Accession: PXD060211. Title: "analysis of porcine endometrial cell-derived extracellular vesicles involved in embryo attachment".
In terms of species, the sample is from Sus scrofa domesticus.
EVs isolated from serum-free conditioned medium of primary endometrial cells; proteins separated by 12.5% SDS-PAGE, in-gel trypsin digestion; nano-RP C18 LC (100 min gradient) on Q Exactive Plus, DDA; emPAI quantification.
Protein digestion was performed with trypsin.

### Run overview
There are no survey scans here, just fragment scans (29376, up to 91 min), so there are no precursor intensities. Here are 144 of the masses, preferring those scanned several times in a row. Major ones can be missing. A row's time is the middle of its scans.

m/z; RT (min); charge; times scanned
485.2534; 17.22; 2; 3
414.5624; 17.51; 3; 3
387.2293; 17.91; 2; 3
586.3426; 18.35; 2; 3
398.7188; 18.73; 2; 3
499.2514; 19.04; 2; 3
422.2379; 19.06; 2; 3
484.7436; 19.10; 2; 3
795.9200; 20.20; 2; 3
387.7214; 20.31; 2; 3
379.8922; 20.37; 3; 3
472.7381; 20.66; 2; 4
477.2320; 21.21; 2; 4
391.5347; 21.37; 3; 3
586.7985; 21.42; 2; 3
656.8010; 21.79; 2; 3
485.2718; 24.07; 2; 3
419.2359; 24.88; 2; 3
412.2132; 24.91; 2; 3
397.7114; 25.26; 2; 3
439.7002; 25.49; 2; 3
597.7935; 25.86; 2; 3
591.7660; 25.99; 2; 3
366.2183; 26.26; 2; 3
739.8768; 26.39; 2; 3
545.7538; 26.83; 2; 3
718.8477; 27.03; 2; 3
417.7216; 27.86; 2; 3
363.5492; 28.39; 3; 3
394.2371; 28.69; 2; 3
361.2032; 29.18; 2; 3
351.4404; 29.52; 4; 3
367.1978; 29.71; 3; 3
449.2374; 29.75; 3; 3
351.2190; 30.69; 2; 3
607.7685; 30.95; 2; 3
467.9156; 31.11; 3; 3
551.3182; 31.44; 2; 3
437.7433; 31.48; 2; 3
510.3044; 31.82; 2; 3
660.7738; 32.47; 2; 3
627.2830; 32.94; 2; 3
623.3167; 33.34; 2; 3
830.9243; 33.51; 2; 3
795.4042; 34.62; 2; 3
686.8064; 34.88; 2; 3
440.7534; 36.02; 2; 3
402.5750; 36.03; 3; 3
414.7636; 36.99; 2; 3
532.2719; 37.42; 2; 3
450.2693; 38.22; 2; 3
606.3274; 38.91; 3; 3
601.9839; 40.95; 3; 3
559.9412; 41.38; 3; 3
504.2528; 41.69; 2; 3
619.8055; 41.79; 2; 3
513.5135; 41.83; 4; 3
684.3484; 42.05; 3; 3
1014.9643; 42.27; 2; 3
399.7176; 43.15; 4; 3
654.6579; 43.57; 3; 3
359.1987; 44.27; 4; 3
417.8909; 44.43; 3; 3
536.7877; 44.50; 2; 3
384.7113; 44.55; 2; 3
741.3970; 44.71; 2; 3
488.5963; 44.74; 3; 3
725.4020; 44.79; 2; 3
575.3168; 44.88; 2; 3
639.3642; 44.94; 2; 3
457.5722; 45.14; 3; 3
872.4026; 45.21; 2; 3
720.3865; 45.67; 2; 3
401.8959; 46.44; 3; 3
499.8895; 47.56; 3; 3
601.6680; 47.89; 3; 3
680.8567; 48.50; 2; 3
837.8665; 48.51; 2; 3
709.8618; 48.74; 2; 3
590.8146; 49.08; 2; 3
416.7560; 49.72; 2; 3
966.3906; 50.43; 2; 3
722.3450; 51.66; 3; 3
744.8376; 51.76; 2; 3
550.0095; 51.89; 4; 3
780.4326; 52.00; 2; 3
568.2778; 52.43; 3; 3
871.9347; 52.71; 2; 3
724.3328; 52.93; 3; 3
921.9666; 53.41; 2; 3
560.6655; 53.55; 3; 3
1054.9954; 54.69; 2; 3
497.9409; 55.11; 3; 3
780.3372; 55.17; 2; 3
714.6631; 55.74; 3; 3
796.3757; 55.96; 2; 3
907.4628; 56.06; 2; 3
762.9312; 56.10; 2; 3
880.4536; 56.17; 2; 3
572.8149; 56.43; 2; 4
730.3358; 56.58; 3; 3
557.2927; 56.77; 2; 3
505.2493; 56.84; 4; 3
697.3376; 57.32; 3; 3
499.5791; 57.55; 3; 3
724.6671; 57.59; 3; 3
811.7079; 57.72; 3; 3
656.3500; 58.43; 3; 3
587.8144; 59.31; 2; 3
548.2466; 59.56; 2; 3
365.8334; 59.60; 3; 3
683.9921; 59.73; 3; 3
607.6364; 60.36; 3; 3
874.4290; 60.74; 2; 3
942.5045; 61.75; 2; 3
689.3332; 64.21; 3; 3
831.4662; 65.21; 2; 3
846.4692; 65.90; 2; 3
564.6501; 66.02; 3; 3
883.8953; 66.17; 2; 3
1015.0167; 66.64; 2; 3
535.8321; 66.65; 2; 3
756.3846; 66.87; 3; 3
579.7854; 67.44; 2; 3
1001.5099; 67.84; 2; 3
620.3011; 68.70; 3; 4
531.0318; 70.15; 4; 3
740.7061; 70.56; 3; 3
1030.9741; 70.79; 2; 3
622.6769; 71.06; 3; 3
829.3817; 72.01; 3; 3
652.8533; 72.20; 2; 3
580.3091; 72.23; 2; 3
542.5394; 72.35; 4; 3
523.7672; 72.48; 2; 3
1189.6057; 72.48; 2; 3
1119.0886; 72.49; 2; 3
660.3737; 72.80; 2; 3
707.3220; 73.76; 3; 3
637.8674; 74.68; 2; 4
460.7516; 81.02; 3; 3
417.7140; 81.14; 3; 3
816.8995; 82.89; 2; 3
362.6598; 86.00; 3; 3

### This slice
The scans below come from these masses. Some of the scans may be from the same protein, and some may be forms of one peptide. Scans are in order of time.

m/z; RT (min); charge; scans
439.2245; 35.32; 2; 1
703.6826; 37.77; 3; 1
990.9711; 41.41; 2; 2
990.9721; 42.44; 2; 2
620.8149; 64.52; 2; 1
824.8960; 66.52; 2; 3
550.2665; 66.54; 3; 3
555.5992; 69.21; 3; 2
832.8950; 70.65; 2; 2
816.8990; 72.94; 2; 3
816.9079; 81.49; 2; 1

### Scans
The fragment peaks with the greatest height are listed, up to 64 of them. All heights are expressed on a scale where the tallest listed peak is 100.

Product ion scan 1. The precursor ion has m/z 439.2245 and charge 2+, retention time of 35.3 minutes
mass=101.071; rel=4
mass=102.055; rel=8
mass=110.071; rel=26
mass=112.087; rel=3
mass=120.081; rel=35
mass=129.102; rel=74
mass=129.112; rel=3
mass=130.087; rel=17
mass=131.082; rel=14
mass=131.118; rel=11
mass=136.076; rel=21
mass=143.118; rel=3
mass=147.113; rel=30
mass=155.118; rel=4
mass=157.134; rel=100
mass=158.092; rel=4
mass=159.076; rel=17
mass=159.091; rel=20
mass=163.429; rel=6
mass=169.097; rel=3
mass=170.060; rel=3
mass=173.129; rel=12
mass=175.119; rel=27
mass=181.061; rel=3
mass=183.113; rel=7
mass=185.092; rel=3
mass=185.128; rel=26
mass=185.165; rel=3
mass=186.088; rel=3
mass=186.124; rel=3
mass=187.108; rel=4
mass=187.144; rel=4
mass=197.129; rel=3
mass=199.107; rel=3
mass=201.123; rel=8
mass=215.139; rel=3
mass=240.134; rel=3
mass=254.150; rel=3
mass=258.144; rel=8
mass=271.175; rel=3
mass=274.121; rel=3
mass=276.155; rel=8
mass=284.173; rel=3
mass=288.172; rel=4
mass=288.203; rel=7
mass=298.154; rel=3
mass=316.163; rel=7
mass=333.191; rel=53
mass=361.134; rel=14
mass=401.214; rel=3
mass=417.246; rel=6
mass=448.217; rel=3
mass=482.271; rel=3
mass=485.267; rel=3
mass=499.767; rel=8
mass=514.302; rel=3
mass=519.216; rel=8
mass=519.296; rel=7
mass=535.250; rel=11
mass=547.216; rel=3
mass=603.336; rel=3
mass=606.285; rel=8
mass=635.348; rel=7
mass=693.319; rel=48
Fragment annotation: y1-H2O 129.102, y1-NH3 130.087, int(SA-CO) 131.082, y1 147.113, a2 157.134, int(SA) 159.076, W immonium 159.091, int(LS-CO) 173.129, int(LS-H2O) 183.113, b2 185.128, int(LS) 201.123, b3-H2O 254.150, y2-NH3 316.163, y2 333.191, int(SASD) 361.134, y3 448.217, y4 535.250, y5 606.285, y6 693.319
Likeliest peptide: ALSASDWK, very high

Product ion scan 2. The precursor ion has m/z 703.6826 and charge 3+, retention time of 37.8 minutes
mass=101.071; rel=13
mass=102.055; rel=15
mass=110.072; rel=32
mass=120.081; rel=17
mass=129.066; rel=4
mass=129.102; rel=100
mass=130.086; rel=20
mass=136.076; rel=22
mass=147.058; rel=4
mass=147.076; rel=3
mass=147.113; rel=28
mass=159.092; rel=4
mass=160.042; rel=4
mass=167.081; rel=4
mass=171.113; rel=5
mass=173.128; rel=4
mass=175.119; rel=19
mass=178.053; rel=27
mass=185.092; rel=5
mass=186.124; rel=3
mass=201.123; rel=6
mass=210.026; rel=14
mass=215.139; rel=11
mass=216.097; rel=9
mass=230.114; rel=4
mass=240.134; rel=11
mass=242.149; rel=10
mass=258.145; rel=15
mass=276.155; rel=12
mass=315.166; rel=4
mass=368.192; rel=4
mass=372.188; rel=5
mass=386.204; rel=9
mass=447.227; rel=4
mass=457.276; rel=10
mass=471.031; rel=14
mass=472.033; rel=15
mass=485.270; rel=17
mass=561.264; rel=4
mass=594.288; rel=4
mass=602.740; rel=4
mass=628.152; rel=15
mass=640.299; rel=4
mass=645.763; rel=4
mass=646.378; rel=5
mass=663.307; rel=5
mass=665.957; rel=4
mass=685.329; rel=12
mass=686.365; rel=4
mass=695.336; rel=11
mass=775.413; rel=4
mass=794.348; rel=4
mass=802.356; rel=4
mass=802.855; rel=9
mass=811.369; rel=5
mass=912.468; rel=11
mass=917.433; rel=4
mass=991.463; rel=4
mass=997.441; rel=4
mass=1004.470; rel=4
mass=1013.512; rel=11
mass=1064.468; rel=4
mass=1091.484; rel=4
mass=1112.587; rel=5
Fragment annotation: Q immonium 101.071, E immonium 102.055, H immonium 110.072, F immonium 120.081, y1-H2O 129.102, y1-NH3 130.086, y1 147.113, y2-H2O 258.145, y2 276.155, b4-H2O 372.188, b5 447.227, b6 594.288, y6 646.378, b7 695.336, y7 775.413, b15-H2O^2+ 802.356, b15-NH3^2+ 802.855, b15^2+ 811.369, y8 912.468, b17^2+ 917.433, b9 997.441, y9 1013.512, y10 1112.587
Likeliest peptide: KSSSGFTC[+71.0371]QVTHEGTIVEK, high

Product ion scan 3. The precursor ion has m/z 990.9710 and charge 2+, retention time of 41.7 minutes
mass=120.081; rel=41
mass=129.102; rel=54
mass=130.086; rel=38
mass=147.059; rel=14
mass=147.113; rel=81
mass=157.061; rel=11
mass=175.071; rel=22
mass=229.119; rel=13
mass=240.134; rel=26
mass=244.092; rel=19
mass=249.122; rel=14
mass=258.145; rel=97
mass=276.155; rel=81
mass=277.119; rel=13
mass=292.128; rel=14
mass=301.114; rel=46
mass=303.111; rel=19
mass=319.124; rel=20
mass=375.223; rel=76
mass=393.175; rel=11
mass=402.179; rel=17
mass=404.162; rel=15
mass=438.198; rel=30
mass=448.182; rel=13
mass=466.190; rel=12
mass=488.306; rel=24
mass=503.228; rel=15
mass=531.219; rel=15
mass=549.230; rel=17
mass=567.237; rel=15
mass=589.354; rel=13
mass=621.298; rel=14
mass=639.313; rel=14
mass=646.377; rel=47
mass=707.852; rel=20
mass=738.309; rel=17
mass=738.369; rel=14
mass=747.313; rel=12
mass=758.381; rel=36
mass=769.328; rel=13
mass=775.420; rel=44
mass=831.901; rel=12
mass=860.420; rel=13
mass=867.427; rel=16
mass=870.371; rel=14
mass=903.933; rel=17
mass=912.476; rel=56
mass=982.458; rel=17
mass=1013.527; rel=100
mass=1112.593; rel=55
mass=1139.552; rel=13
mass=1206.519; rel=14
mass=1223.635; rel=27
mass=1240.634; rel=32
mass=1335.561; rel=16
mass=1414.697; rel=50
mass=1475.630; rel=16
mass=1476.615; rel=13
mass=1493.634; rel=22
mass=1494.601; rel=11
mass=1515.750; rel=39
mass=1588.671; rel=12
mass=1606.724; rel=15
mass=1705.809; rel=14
Against scan 2, this peptide measures about 128.10 Da lighter. The peaks in common include that scan's y1, y2, y6, y7, y8, y9 and y10. Moved by the same mass, divided by the ion's charge: that scan's b5 to 319.124 (b4 here), b6 to 466.190 (b5 here), b7 to 567.237 (b6 here), b15^2+ to 747.313 (b14^2+ here).
Fragment annotation: F immonium 120.081, y1-H2O 129.102, y1-NH3 130.086, y1 147.113, b2-H2O 157.061, b2 175.071, int(VE) 229.119, b3-H2O 244.092, int(FT) 249.122, y2-H2O 258.145, y2 276.155, int(SGF) 292.128, b4-H2O 301.114, int(C[+71.0371]Q) 303.111, b4 319.124, y3 375.223, int(SGFT) 393.175, int(C[+71.0371]QV) 402.179, int(TC[+71.0371]Q) 404.162, a5 438.198, b5-H2O 448.182, b5 466.190, y4 488.306, int(TC[+71.0371]QV) 503.228, b6-H2O 549.230, b6 567.237, y5 589.354, y6 646.377, y12^2+ 707.852, b14-H2O^2+ 738.309, b14^2+ 747.313, y13^2+ 758.381, y7 775.420, y14^2+ 831.901, y15^2+ 860.420, y16^2+ 903.933, y8 912.476, p-NH3^2+ 982.458, y9 1013.527, y10 1112.593, b11 1206.519, y11-NH3 1223.635, b12 1335.561, y12 1414.697, b14-H2O 1475.630, b14-NH3 1476.615, b14 1493.634, y13 1515.750, b15 1606.724
Likeliest peptide: SSSGFTC[+71.0371]QVTHEGTIVEK, high

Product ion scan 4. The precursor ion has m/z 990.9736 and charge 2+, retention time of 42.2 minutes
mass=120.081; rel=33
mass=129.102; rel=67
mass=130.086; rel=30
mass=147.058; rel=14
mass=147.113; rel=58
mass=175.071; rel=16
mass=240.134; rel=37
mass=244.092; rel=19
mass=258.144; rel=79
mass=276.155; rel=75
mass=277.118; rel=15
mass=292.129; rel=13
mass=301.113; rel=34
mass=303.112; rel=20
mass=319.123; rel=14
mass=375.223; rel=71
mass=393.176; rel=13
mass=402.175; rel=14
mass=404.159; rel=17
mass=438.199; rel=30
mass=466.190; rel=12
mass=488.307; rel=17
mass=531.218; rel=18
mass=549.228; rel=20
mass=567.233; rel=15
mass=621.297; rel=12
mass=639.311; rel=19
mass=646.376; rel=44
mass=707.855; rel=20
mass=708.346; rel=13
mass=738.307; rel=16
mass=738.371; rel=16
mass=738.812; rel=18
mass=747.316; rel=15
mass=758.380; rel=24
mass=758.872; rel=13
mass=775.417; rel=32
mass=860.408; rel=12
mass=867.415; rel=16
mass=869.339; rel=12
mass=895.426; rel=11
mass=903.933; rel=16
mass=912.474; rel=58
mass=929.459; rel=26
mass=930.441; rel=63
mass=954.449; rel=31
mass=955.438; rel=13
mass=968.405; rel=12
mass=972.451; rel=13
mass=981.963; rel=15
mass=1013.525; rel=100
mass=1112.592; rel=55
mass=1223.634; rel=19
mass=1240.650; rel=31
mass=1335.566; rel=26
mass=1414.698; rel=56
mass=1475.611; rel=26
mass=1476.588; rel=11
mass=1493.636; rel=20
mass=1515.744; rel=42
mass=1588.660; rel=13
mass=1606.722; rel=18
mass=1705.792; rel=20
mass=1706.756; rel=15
Same precursor as scan 3. Recurring here: that scan's y9, y10, y12, y12^2+, y13, y13^2+, y15^2+ and y16^2+.
Fragment annotation: F immonium 120.081, y1-H2O 129.102, y1-NH3 130.086, y1 147.113, b2 175.071, b3-H2O 244.092, y2-H2O 258.144, y2 276.155, int(SGF) 292.129, b4-H2O 301.113, int(C[+71.0371]Q) 303.112, b4 319.123, y3 375.223, int(SGFT) 393.176, int(TC[+71.0371]Q) 404.159, a5 438.199, b5 466.190, y4 488.307, b6-H2O 549.228, b6 567.233, y6 646.376, y12^2+ 707.855, b14-H2O^2+ 738.307, b14-NH3^2+ 738.812, b14^2+ 747.316, y13^2+ 758.380, y7 775.417, y15^2+ 860.408, b8 869.339, y16-NH3^2+ 895.426, y16^2+ 903.933, y8 912.474, b9 968.405, p-H2O^2+ 981.963, y9 1013.525, y10 1112.592, y11-NH3 1223.634, y11 1240.650, b12 1335.566, y12 1414.698, b14-H2O 1475.611, b14-NH3 1476.588, b14 1493.636, y13 1515.744, b15 1606.722, b16 1705.792
Likeliest peptide: SSSGFTC[+71.0371]QVTHEGTIVEK, high

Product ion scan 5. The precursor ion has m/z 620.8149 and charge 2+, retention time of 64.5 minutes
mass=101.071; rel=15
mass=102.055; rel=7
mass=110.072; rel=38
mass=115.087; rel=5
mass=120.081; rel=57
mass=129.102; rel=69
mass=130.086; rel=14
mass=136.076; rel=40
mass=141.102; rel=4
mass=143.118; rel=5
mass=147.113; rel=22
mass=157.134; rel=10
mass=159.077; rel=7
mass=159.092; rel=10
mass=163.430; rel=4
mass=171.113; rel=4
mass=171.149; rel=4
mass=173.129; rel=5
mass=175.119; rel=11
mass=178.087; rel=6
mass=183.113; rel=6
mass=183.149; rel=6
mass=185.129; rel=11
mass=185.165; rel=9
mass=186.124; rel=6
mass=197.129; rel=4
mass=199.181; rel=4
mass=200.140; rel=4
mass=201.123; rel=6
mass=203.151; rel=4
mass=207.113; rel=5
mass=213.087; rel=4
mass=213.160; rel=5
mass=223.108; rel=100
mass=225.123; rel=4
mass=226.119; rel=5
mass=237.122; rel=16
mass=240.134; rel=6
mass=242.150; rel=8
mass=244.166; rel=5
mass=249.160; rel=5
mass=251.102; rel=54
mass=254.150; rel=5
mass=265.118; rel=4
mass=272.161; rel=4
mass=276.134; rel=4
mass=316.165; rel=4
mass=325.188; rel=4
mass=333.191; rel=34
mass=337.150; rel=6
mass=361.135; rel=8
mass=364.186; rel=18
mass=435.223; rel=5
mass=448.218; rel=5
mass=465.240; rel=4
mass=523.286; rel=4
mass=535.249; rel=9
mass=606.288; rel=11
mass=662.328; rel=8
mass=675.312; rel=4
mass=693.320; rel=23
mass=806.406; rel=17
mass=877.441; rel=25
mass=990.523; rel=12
Relative to scan 1, the neutral mass is about 363.18 Da heavier. Recurring here: scan 1's y1, y2, y3, y4, y5 and y6.
Fragment annotation: y1-H2O 129.102, y1-NH3 130.086, Y immonium 136.076, y1 147.113, int(LA-CO) 157.134, int(SA) 159.077, W immonium 159.092, int(LS-CO) 173.129, int(LS-H2O) 183.113, int(LA) 185.129, int(LS) 201.123, a2 223.108, b2 251.102, int(ALS-H2O) 254.150, int(ALS) 272.161, y2-NH3 316.165, y2 333.191, int(SASD) 361.135, b3 364.186, b4 435.223, y3 448.218, y4 535.249, y5 606.288, y6-H2O 675.312, y6 693.320, y7 806.406, y8 877.441, y9 990.523
Likeliest peptide: SYLALSASDWK, very high

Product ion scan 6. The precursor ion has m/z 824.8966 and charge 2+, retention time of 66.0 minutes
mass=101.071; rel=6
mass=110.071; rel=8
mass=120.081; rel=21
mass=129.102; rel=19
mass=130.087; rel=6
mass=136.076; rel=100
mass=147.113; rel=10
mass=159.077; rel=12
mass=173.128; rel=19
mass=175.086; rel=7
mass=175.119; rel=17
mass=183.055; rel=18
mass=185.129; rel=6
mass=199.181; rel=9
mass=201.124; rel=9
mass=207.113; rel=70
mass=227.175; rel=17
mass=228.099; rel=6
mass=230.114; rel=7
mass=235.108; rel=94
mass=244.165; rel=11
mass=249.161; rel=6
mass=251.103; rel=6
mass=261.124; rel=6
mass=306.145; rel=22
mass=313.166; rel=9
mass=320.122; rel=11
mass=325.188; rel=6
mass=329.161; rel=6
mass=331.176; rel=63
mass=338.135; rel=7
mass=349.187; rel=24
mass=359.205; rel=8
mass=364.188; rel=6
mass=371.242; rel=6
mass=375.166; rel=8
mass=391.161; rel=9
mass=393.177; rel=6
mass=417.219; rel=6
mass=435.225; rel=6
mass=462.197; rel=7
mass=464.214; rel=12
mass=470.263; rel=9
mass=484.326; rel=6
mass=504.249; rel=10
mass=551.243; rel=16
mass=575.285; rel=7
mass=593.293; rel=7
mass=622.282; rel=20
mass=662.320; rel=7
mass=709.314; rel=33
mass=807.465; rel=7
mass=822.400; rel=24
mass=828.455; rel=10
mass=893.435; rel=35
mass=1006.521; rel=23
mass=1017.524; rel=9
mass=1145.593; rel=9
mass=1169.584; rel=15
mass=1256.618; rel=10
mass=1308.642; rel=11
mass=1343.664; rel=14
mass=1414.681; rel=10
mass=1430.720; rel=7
Fragment annotation: y1-H2O 129.102, y1-NH3 130.087, Y immonium 136.076, y1 147.113, int(AS) 159.077, int(LS-CO) 173.128, int(LA) 185.129, int(LS) 201.124, a2 207.113, int(AAS) 230.114, b2 235.108, int(SY) 251.103, b3 306.145, int(SSY-H2O) 320.122, y2-H2O 331.176, int(SSY) 338.135, y2 349.187, int(SYL) 364.188, b4-H2O 375.166, b4 393.177, int(SYLA) 435.225, b5-H2O 462.197, y3 464.214, y4 551.243, y5 622.282, y6 709.314, y7 822.400, y8 893.435, y9 1006.521, y10 1169.584, y11 1256.618, y13 1414.681
Likeliest peptide: YAASSYLALSASDW[Oxidation]K, high

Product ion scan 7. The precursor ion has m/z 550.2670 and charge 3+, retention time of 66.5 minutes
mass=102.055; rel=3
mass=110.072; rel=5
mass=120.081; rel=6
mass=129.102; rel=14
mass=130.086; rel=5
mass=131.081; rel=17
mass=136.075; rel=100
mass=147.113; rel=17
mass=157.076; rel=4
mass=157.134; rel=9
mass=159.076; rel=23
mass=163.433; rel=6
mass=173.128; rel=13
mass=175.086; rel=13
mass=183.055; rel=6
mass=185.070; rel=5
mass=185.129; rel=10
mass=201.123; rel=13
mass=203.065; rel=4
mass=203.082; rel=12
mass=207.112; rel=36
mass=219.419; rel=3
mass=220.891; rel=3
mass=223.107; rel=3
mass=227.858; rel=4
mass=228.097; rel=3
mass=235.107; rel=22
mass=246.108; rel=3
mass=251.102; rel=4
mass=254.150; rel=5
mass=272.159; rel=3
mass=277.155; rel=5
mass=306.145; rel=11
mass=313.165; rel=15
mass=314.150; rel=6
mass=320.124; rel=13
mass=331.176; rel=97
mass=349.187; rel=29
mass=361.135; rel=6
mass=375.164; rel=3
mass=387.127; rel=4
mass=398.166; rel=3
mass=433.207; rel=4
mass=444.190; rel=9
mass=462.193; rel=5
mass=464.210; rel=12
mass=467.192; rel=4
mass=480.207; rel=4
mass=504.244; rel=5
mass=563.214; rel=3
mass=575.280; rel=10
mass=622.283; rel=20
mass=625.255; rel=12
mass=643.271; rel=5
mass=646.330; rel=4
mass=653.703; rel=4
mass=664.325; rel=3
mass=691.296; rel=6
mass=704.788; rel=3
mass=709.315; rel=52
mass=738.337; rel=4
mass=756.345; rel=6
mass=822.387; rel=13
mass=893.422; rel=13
The same neutral mass as scan 6, in a different charge state. Recurring here: scan 6's b2, b3, y1, y2, y3, y5 and y6.
Fragment annotation: y1-H2O 129.102, y1-NH3 130.086, int(AS-CO) 131.081, Y immonium 136.075, y1 147.113, int(LA-CO) 157.134, int(AS) 159.076, int(LS-CO) 173.128, int(LA) 185.129, int(LS) 201.123, int(SD) 203.065, a2 207.112, int(SY-CO) 223.107, int(ASS-H2O) 228.097, b2 235.107, int(ASS) 246.108, int(SY) 251.102, int(ALS-H2O) 254.150, int(ALS) 272.159, int(YL) 277.155, b3 306.145, y2-H2O 331.176, y2 349.187, int(SASD) 361.135, b4-H2O 375.164, b5-H2O 462.193, y3 464.210, b5 480.207, y5 622.283, b6-H2O 625.255, b6 643.271, y6-H2O 691.296, y6 709.315, b7-H2O 738.337, b7 756.345
Likeliest peptide: YAASSYLALSASDW[Oxidation]K, high

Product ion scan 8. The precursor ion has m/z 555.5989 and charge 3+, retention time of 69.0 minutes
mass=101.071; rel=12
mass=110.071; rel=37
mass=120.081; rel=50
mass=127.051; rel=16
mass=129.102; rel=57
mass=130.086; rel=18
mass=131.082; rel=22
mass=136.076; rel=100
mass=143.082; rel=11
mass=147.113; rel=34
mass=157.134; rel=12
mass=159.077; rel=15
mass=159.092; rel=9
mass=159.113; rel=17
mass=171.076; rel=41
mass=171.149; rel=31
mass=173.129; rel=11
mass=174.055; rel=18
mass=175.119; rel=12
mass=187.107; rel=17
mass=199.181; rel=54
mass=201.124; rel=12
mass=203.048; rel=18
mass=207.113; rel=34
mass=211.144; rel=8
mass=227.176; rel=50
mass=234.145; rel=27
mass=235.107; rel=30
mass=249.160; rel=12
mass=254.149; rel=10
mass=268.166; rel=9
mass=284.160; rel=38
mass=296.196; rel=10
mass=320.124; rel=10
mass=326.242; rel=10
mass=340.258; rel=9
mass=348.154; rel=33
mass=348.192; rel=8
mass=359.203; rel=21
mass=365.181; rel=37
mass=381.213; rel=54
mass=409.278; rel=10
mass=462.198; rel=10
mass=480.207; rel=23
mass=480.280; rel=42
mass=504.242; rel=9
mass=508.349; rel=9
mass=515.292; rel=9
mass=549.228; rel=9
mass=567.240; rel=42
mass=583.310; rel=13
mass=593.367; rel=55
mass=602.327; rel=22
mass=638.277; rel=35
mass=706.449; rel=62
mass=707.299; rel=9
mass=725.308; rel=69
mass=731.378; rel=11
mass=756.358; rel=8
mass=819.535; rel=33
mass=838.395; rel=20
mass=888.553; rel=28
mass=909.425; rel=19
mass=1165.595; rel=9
Against scan 7, the neutral mass is about 16.00 Da heavier. Recurring here: scan 7's b2, b5, b7 and y1. Moved by the same mass: scan 7's y2 to 365.181, y5 to 638.277, y6 to 725.308.
Fragment annotation: y1-H2O 129.102, y1-NH3 130.086, Y immonium 136.076, y1 147.113, W immonium 159.092, a2 207.113, b2 235.107, y2-NH3 348.154, int(YLA) 348.192, y2 365.181, b5-H2O 462.198, b5 480.207, y4-H2O 549.228, y4 567.240, y5 638.277, y6-H2O 707.299, y6 725.308, b7 756.358, y7 838.395, y8 909.425
Likeliest peptide: YAASSYLALSASDW[Dioxidation]K, high

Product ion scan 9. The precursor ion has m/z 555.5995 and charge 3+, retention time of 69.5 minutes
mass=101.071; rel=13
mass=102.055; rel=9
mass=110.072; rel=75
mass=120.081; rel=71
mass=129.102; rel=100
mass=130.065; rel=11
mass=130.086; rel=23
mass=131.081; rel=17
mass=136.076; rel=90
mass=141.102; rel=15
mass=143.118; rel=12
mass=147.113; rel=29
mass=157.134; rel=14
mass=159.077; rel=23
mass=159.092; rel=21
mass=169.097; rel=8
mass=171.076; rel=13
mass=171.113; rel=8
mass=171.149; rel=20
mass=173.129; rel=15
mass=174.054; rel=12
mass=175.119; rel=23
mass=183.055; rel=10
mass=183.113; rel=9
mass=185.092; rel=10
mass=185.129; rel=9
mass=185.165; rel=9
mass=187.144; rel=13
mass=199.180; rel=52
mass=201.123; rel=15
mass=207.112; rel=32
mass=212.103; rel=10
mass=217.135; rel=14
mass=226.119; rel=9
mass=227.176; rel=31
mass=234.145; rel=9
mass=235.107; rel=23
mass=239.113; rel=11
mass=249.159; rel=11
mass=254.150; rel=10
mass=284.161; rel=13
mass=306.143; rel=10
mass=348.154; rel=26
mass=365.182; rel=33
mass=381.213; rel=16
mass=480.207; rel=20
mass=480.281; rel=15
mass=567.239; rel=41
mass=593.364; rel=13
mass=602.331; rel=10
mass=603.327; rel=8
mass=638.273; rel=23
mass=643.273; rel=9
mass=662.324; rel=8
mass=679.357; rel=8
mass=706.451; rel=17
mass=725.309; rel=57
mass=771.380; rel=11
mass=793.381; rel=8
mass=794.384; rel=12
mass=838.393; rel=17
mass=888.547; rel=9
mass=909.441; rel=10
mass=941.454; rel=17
The same precursor as scan 8. Recurring here: that scan's b5, y1, y2, y4, y5, y6, y7 and y8.
Fragment annotation: y1-H2O 129.102, y1-NH3 130.086, Y immonium 136.076, y1 147.113, W immonium 159.092, a2 207.112, b2 235.107, b3 306.143, y2-NH3 348.154, y2 365.182, b5 480.207, y4 567.239, y5 638.273, b6 643.273, y6 725.309, y7 838.393, y8 909.441
Likeliest peptide: YAASSYLALSASDW[Dioxidation]K, high

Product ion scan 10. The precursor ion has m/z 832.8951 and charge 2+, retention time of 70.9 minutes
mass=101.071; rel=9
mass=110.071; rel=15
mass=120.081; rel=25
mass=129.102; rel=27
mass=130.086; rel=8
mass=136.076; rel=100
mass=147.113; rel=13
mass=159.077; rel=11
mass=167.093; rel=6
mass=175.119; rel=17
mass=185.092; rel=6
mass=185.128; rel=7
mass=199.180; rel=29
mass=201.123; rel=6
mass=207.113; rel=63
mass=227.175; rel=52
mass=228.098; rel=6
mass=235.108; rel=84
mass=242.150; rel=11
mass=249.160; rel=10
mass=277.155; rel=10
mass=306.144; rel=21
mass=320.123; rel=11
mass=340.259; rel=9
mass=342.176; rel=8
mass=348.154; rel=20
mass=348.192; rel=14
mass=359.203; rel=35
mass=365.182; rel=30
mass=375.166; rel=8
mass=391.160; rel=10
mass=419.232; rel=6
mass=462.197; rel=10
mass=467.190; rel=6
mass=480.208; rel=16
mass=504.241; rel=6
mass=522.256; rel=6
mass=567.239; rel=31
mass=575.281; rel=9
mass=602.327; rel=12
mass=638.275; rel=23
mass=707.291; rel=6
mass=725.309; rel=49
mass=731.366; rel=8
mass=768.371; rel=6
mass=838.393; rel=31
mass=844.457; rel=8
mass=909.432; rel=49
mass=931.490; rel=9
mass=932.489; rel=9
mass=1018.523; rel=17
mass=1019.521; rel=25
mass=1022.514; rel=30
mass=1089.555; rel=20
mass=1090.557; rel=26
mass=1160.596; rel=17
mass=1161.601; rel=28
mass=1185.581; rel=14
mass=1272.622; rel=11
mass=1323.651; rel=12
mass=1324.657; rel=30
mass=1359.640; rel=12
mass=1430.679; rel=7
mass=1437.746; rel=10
Same neutral mass as scan 8, at another charge, but 2 min later. Recurring here: scan 8's b5, y1, y2, y4, y5, y6, y7 and y8.
Fragment annotation: y1-H2O 129.102, y1-NH3 130.086, Y immonium 136.076, y1 147.113, int(AS) 159.077, int(LA) 185.128, int(LS) 201.123, a2 207.113, b2 235.108, int(YL-CO) 249.160, int(YL) 277.155, b3 306.144, y2-NH3 348.154, int(YLA) 348.192, y2 365.182, b4-H2O 375.166, b5-H2O 462.197, b5 480.208, y4 567.239, y5 638.275, y6 725.309, y7 838.393, y8 909.432, y9 1022.514, b12 1185.581, y12 1359.640, y13 1430.679
Likeliest peptide: YAASSYLALSASDW[Dioxidation]K, high

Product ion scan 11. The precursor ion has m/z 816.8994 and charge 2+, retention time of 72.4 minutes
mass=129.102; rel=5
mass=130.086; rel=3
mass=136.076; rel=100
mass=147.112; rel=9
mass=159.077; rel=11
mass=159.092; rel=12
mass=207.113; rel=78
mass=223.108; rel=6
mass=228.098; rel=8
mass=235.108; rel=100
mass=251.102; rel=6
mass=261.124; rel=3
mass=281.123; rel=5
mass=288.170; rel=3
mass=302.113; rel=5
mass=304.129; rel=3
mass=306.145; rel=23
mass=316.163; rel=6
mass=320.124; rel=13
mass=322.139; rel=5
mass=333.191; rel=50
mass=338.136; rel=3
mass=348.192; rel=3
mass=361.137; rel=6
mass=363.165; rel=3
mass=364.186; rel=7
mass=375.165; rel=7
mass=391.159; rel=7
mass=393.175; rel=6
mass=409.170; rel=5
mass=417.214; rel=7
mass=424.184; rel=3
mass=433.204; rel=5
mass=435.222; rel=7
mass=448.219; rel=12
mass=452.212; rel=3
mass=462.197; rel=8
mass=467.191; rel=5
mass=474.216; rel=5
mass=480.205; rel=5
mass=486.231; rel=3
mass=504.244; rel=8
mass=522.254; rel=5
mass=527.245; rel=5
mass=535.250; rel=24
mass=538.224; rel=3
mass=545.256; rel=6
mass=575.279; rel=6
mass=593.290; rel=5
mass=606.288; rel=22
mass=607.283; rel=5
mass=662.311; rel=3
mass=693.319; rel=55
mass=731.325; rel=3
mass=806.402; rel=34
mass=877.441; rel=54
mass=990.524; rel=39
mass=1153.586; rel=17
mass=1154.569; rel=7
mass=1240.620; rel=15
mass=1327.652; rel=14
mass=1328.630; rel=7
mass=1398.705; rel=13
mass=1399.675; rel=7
Relative to scan 6, this peptide measures about 15.99 Da lighter. Recurring here: that scan's b2, b3, b4 and y1. Moved by the same mass: scan 6's y2 to 333.191, y3 to 448.219, y4 to 535.250, y5 to 606.288, y6 to 693.319.
Fragment annotation: y1-H2O 129.102, y1-NH3 130.086, Y immonium 136.076, y1 147.112, int(AS) 159.077, W immonium 159.092, a2 207.113, int(SY-CO) 223.108, b2 235.108, int(SY) 251.102, int(DW) 302.113, b3 306.145, y2-NH3 316.163, int(SSY-H2O) 320.124, y2 333.191, int(SSY) 338.136, int(YLA) 348.192, int(SASD) 361.137, int(SYL) 364.186, b4-H2O 375.165, b4 393.175, int(ASSY) 409.170, int(SYLA) 435.222, y3 448.219, a5 452.212, b5-H2O 462.197, b5 480.205, y4 535.250, y5 606.288, y6 693.319, y7 806.402, y8 877.441, y9 990.524, y10 1153.586, y11 1240.620, y12 1327.652
Likeliest peptide: YAASSYLALSASDWK, very high

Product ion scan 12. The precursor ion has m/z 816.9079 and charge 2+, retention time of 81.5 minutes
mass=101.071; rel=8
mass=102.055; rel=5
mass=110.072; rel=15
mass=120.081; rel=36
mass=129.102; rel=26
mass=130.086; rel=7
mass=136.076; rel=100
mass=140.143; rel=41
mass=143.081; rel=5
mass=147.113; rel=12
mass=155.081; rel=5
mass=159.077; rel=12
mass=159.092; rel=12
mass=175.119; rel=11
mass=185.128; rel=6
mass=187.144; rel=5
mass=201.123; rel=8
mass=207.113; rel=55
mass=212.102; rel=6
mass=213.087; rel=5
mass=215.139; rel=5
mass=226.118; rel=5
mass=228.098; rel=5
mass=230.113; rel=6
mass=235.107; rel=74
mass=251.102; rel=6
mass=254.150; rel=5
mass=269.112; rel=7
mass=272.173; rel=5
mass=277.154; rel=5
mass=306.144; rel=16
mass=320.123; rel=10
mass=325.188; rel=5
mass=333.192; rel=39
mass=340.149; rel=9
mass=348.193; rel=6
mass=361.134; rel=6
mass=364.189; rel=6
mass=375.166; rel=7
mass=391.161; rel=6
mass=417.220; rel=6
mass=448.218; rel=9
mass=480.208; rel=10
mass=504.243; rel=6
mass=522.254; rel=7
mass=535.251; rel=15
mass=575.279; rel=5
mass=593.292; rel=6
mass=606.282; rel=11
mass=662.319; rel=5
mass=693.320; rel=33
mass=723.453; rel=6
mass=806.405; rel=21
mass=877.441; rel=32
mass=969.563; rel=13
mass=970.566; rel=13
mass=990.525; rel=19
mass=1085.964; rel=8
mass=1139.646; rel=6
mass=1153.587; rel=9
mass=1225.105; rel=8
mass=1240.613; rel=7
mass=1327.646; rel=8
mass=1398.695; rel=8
Same precursor as scan 11, but 9 min later. Recurring here: scan 11's y5, y6, y7, y8, y9, y10, y11 and y12.
Fragment annotation: y1-H2O 129.102, y1-NH3 130.086, Y immonium 136.076, int(AA) 143.081, y1 147.113, int(AS) 159.077, W immonium 159.092, int(LA) 185.128, int(LS) 201.123, a2 207.113, int(AAS-H2O) 212.102, int(AAS) 230.113, b2 235.107, int(SY) 251.102, int(YL) 277.154, b3 306.144, y2 333.192, int(YLA) 348.193, int(SASD) 361.134, int(SYL) 364.189, b4-H2O 375.166, y3 448.218, b5 480.208, y4 535.251, y5 606.282, y6 693.320, y7 806.405, y8 877.441, y9 990.525, y10 1153.587, y11 1240.613, y12 1327.646, y13 1398.695
Likeliest peptide: YAASSYLALSASDWK, high

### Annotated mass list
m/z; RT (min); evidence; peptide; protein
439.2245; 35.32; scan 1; ALSASDWK; Ig lambda chain C region (P01846)
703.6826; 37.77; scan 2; KSSSGFTC[+71.0371]QVTHEGTIVEK; Ig lambda chain C region (P01846)
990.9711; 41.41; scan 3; SSSGFTC[+71.0371]QVTHEGTIVEK; Ig lambda chain C region (P01846)
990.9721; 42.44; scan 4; SSSGFTC[+71.0371]QVTHEGTIVEK; Ig lambda chain C region (P01846)
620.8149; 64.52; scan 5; SYLALSASDWK; Ig lambda chain C region (P01846)
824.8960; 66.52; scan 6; YAASSYLALSASDW[Oxidation]K; Ig lambda chain C region (P01846)
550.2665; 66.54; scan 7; YAASSYLALSASDW[Oxidation]K; Ig lambda chain C region (P01846)
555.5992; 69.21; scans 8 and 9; YAASSYLALSASDW[Dioxidation]K; Ig lambda chain C region (P01846)
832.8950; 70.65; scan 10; YAASSYLALSASDW[Dioxidation]K; Ig lambda chain C region (P01846)
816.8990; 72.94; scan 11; YAASSYLALSASDWK; Ig lambda chain C region (P01846)
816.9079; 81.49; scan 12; YAASSYLALSASDWK; Ig lambda chain C region (P01846)

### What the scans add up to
- Scans 1, 2, 3, 4, 5, 6, 7, 8, 9, 10, 11 and 12: 5 peptides of Ig lambda chain C region (P01846). These scans cover residues 65-97 of its 105 residues.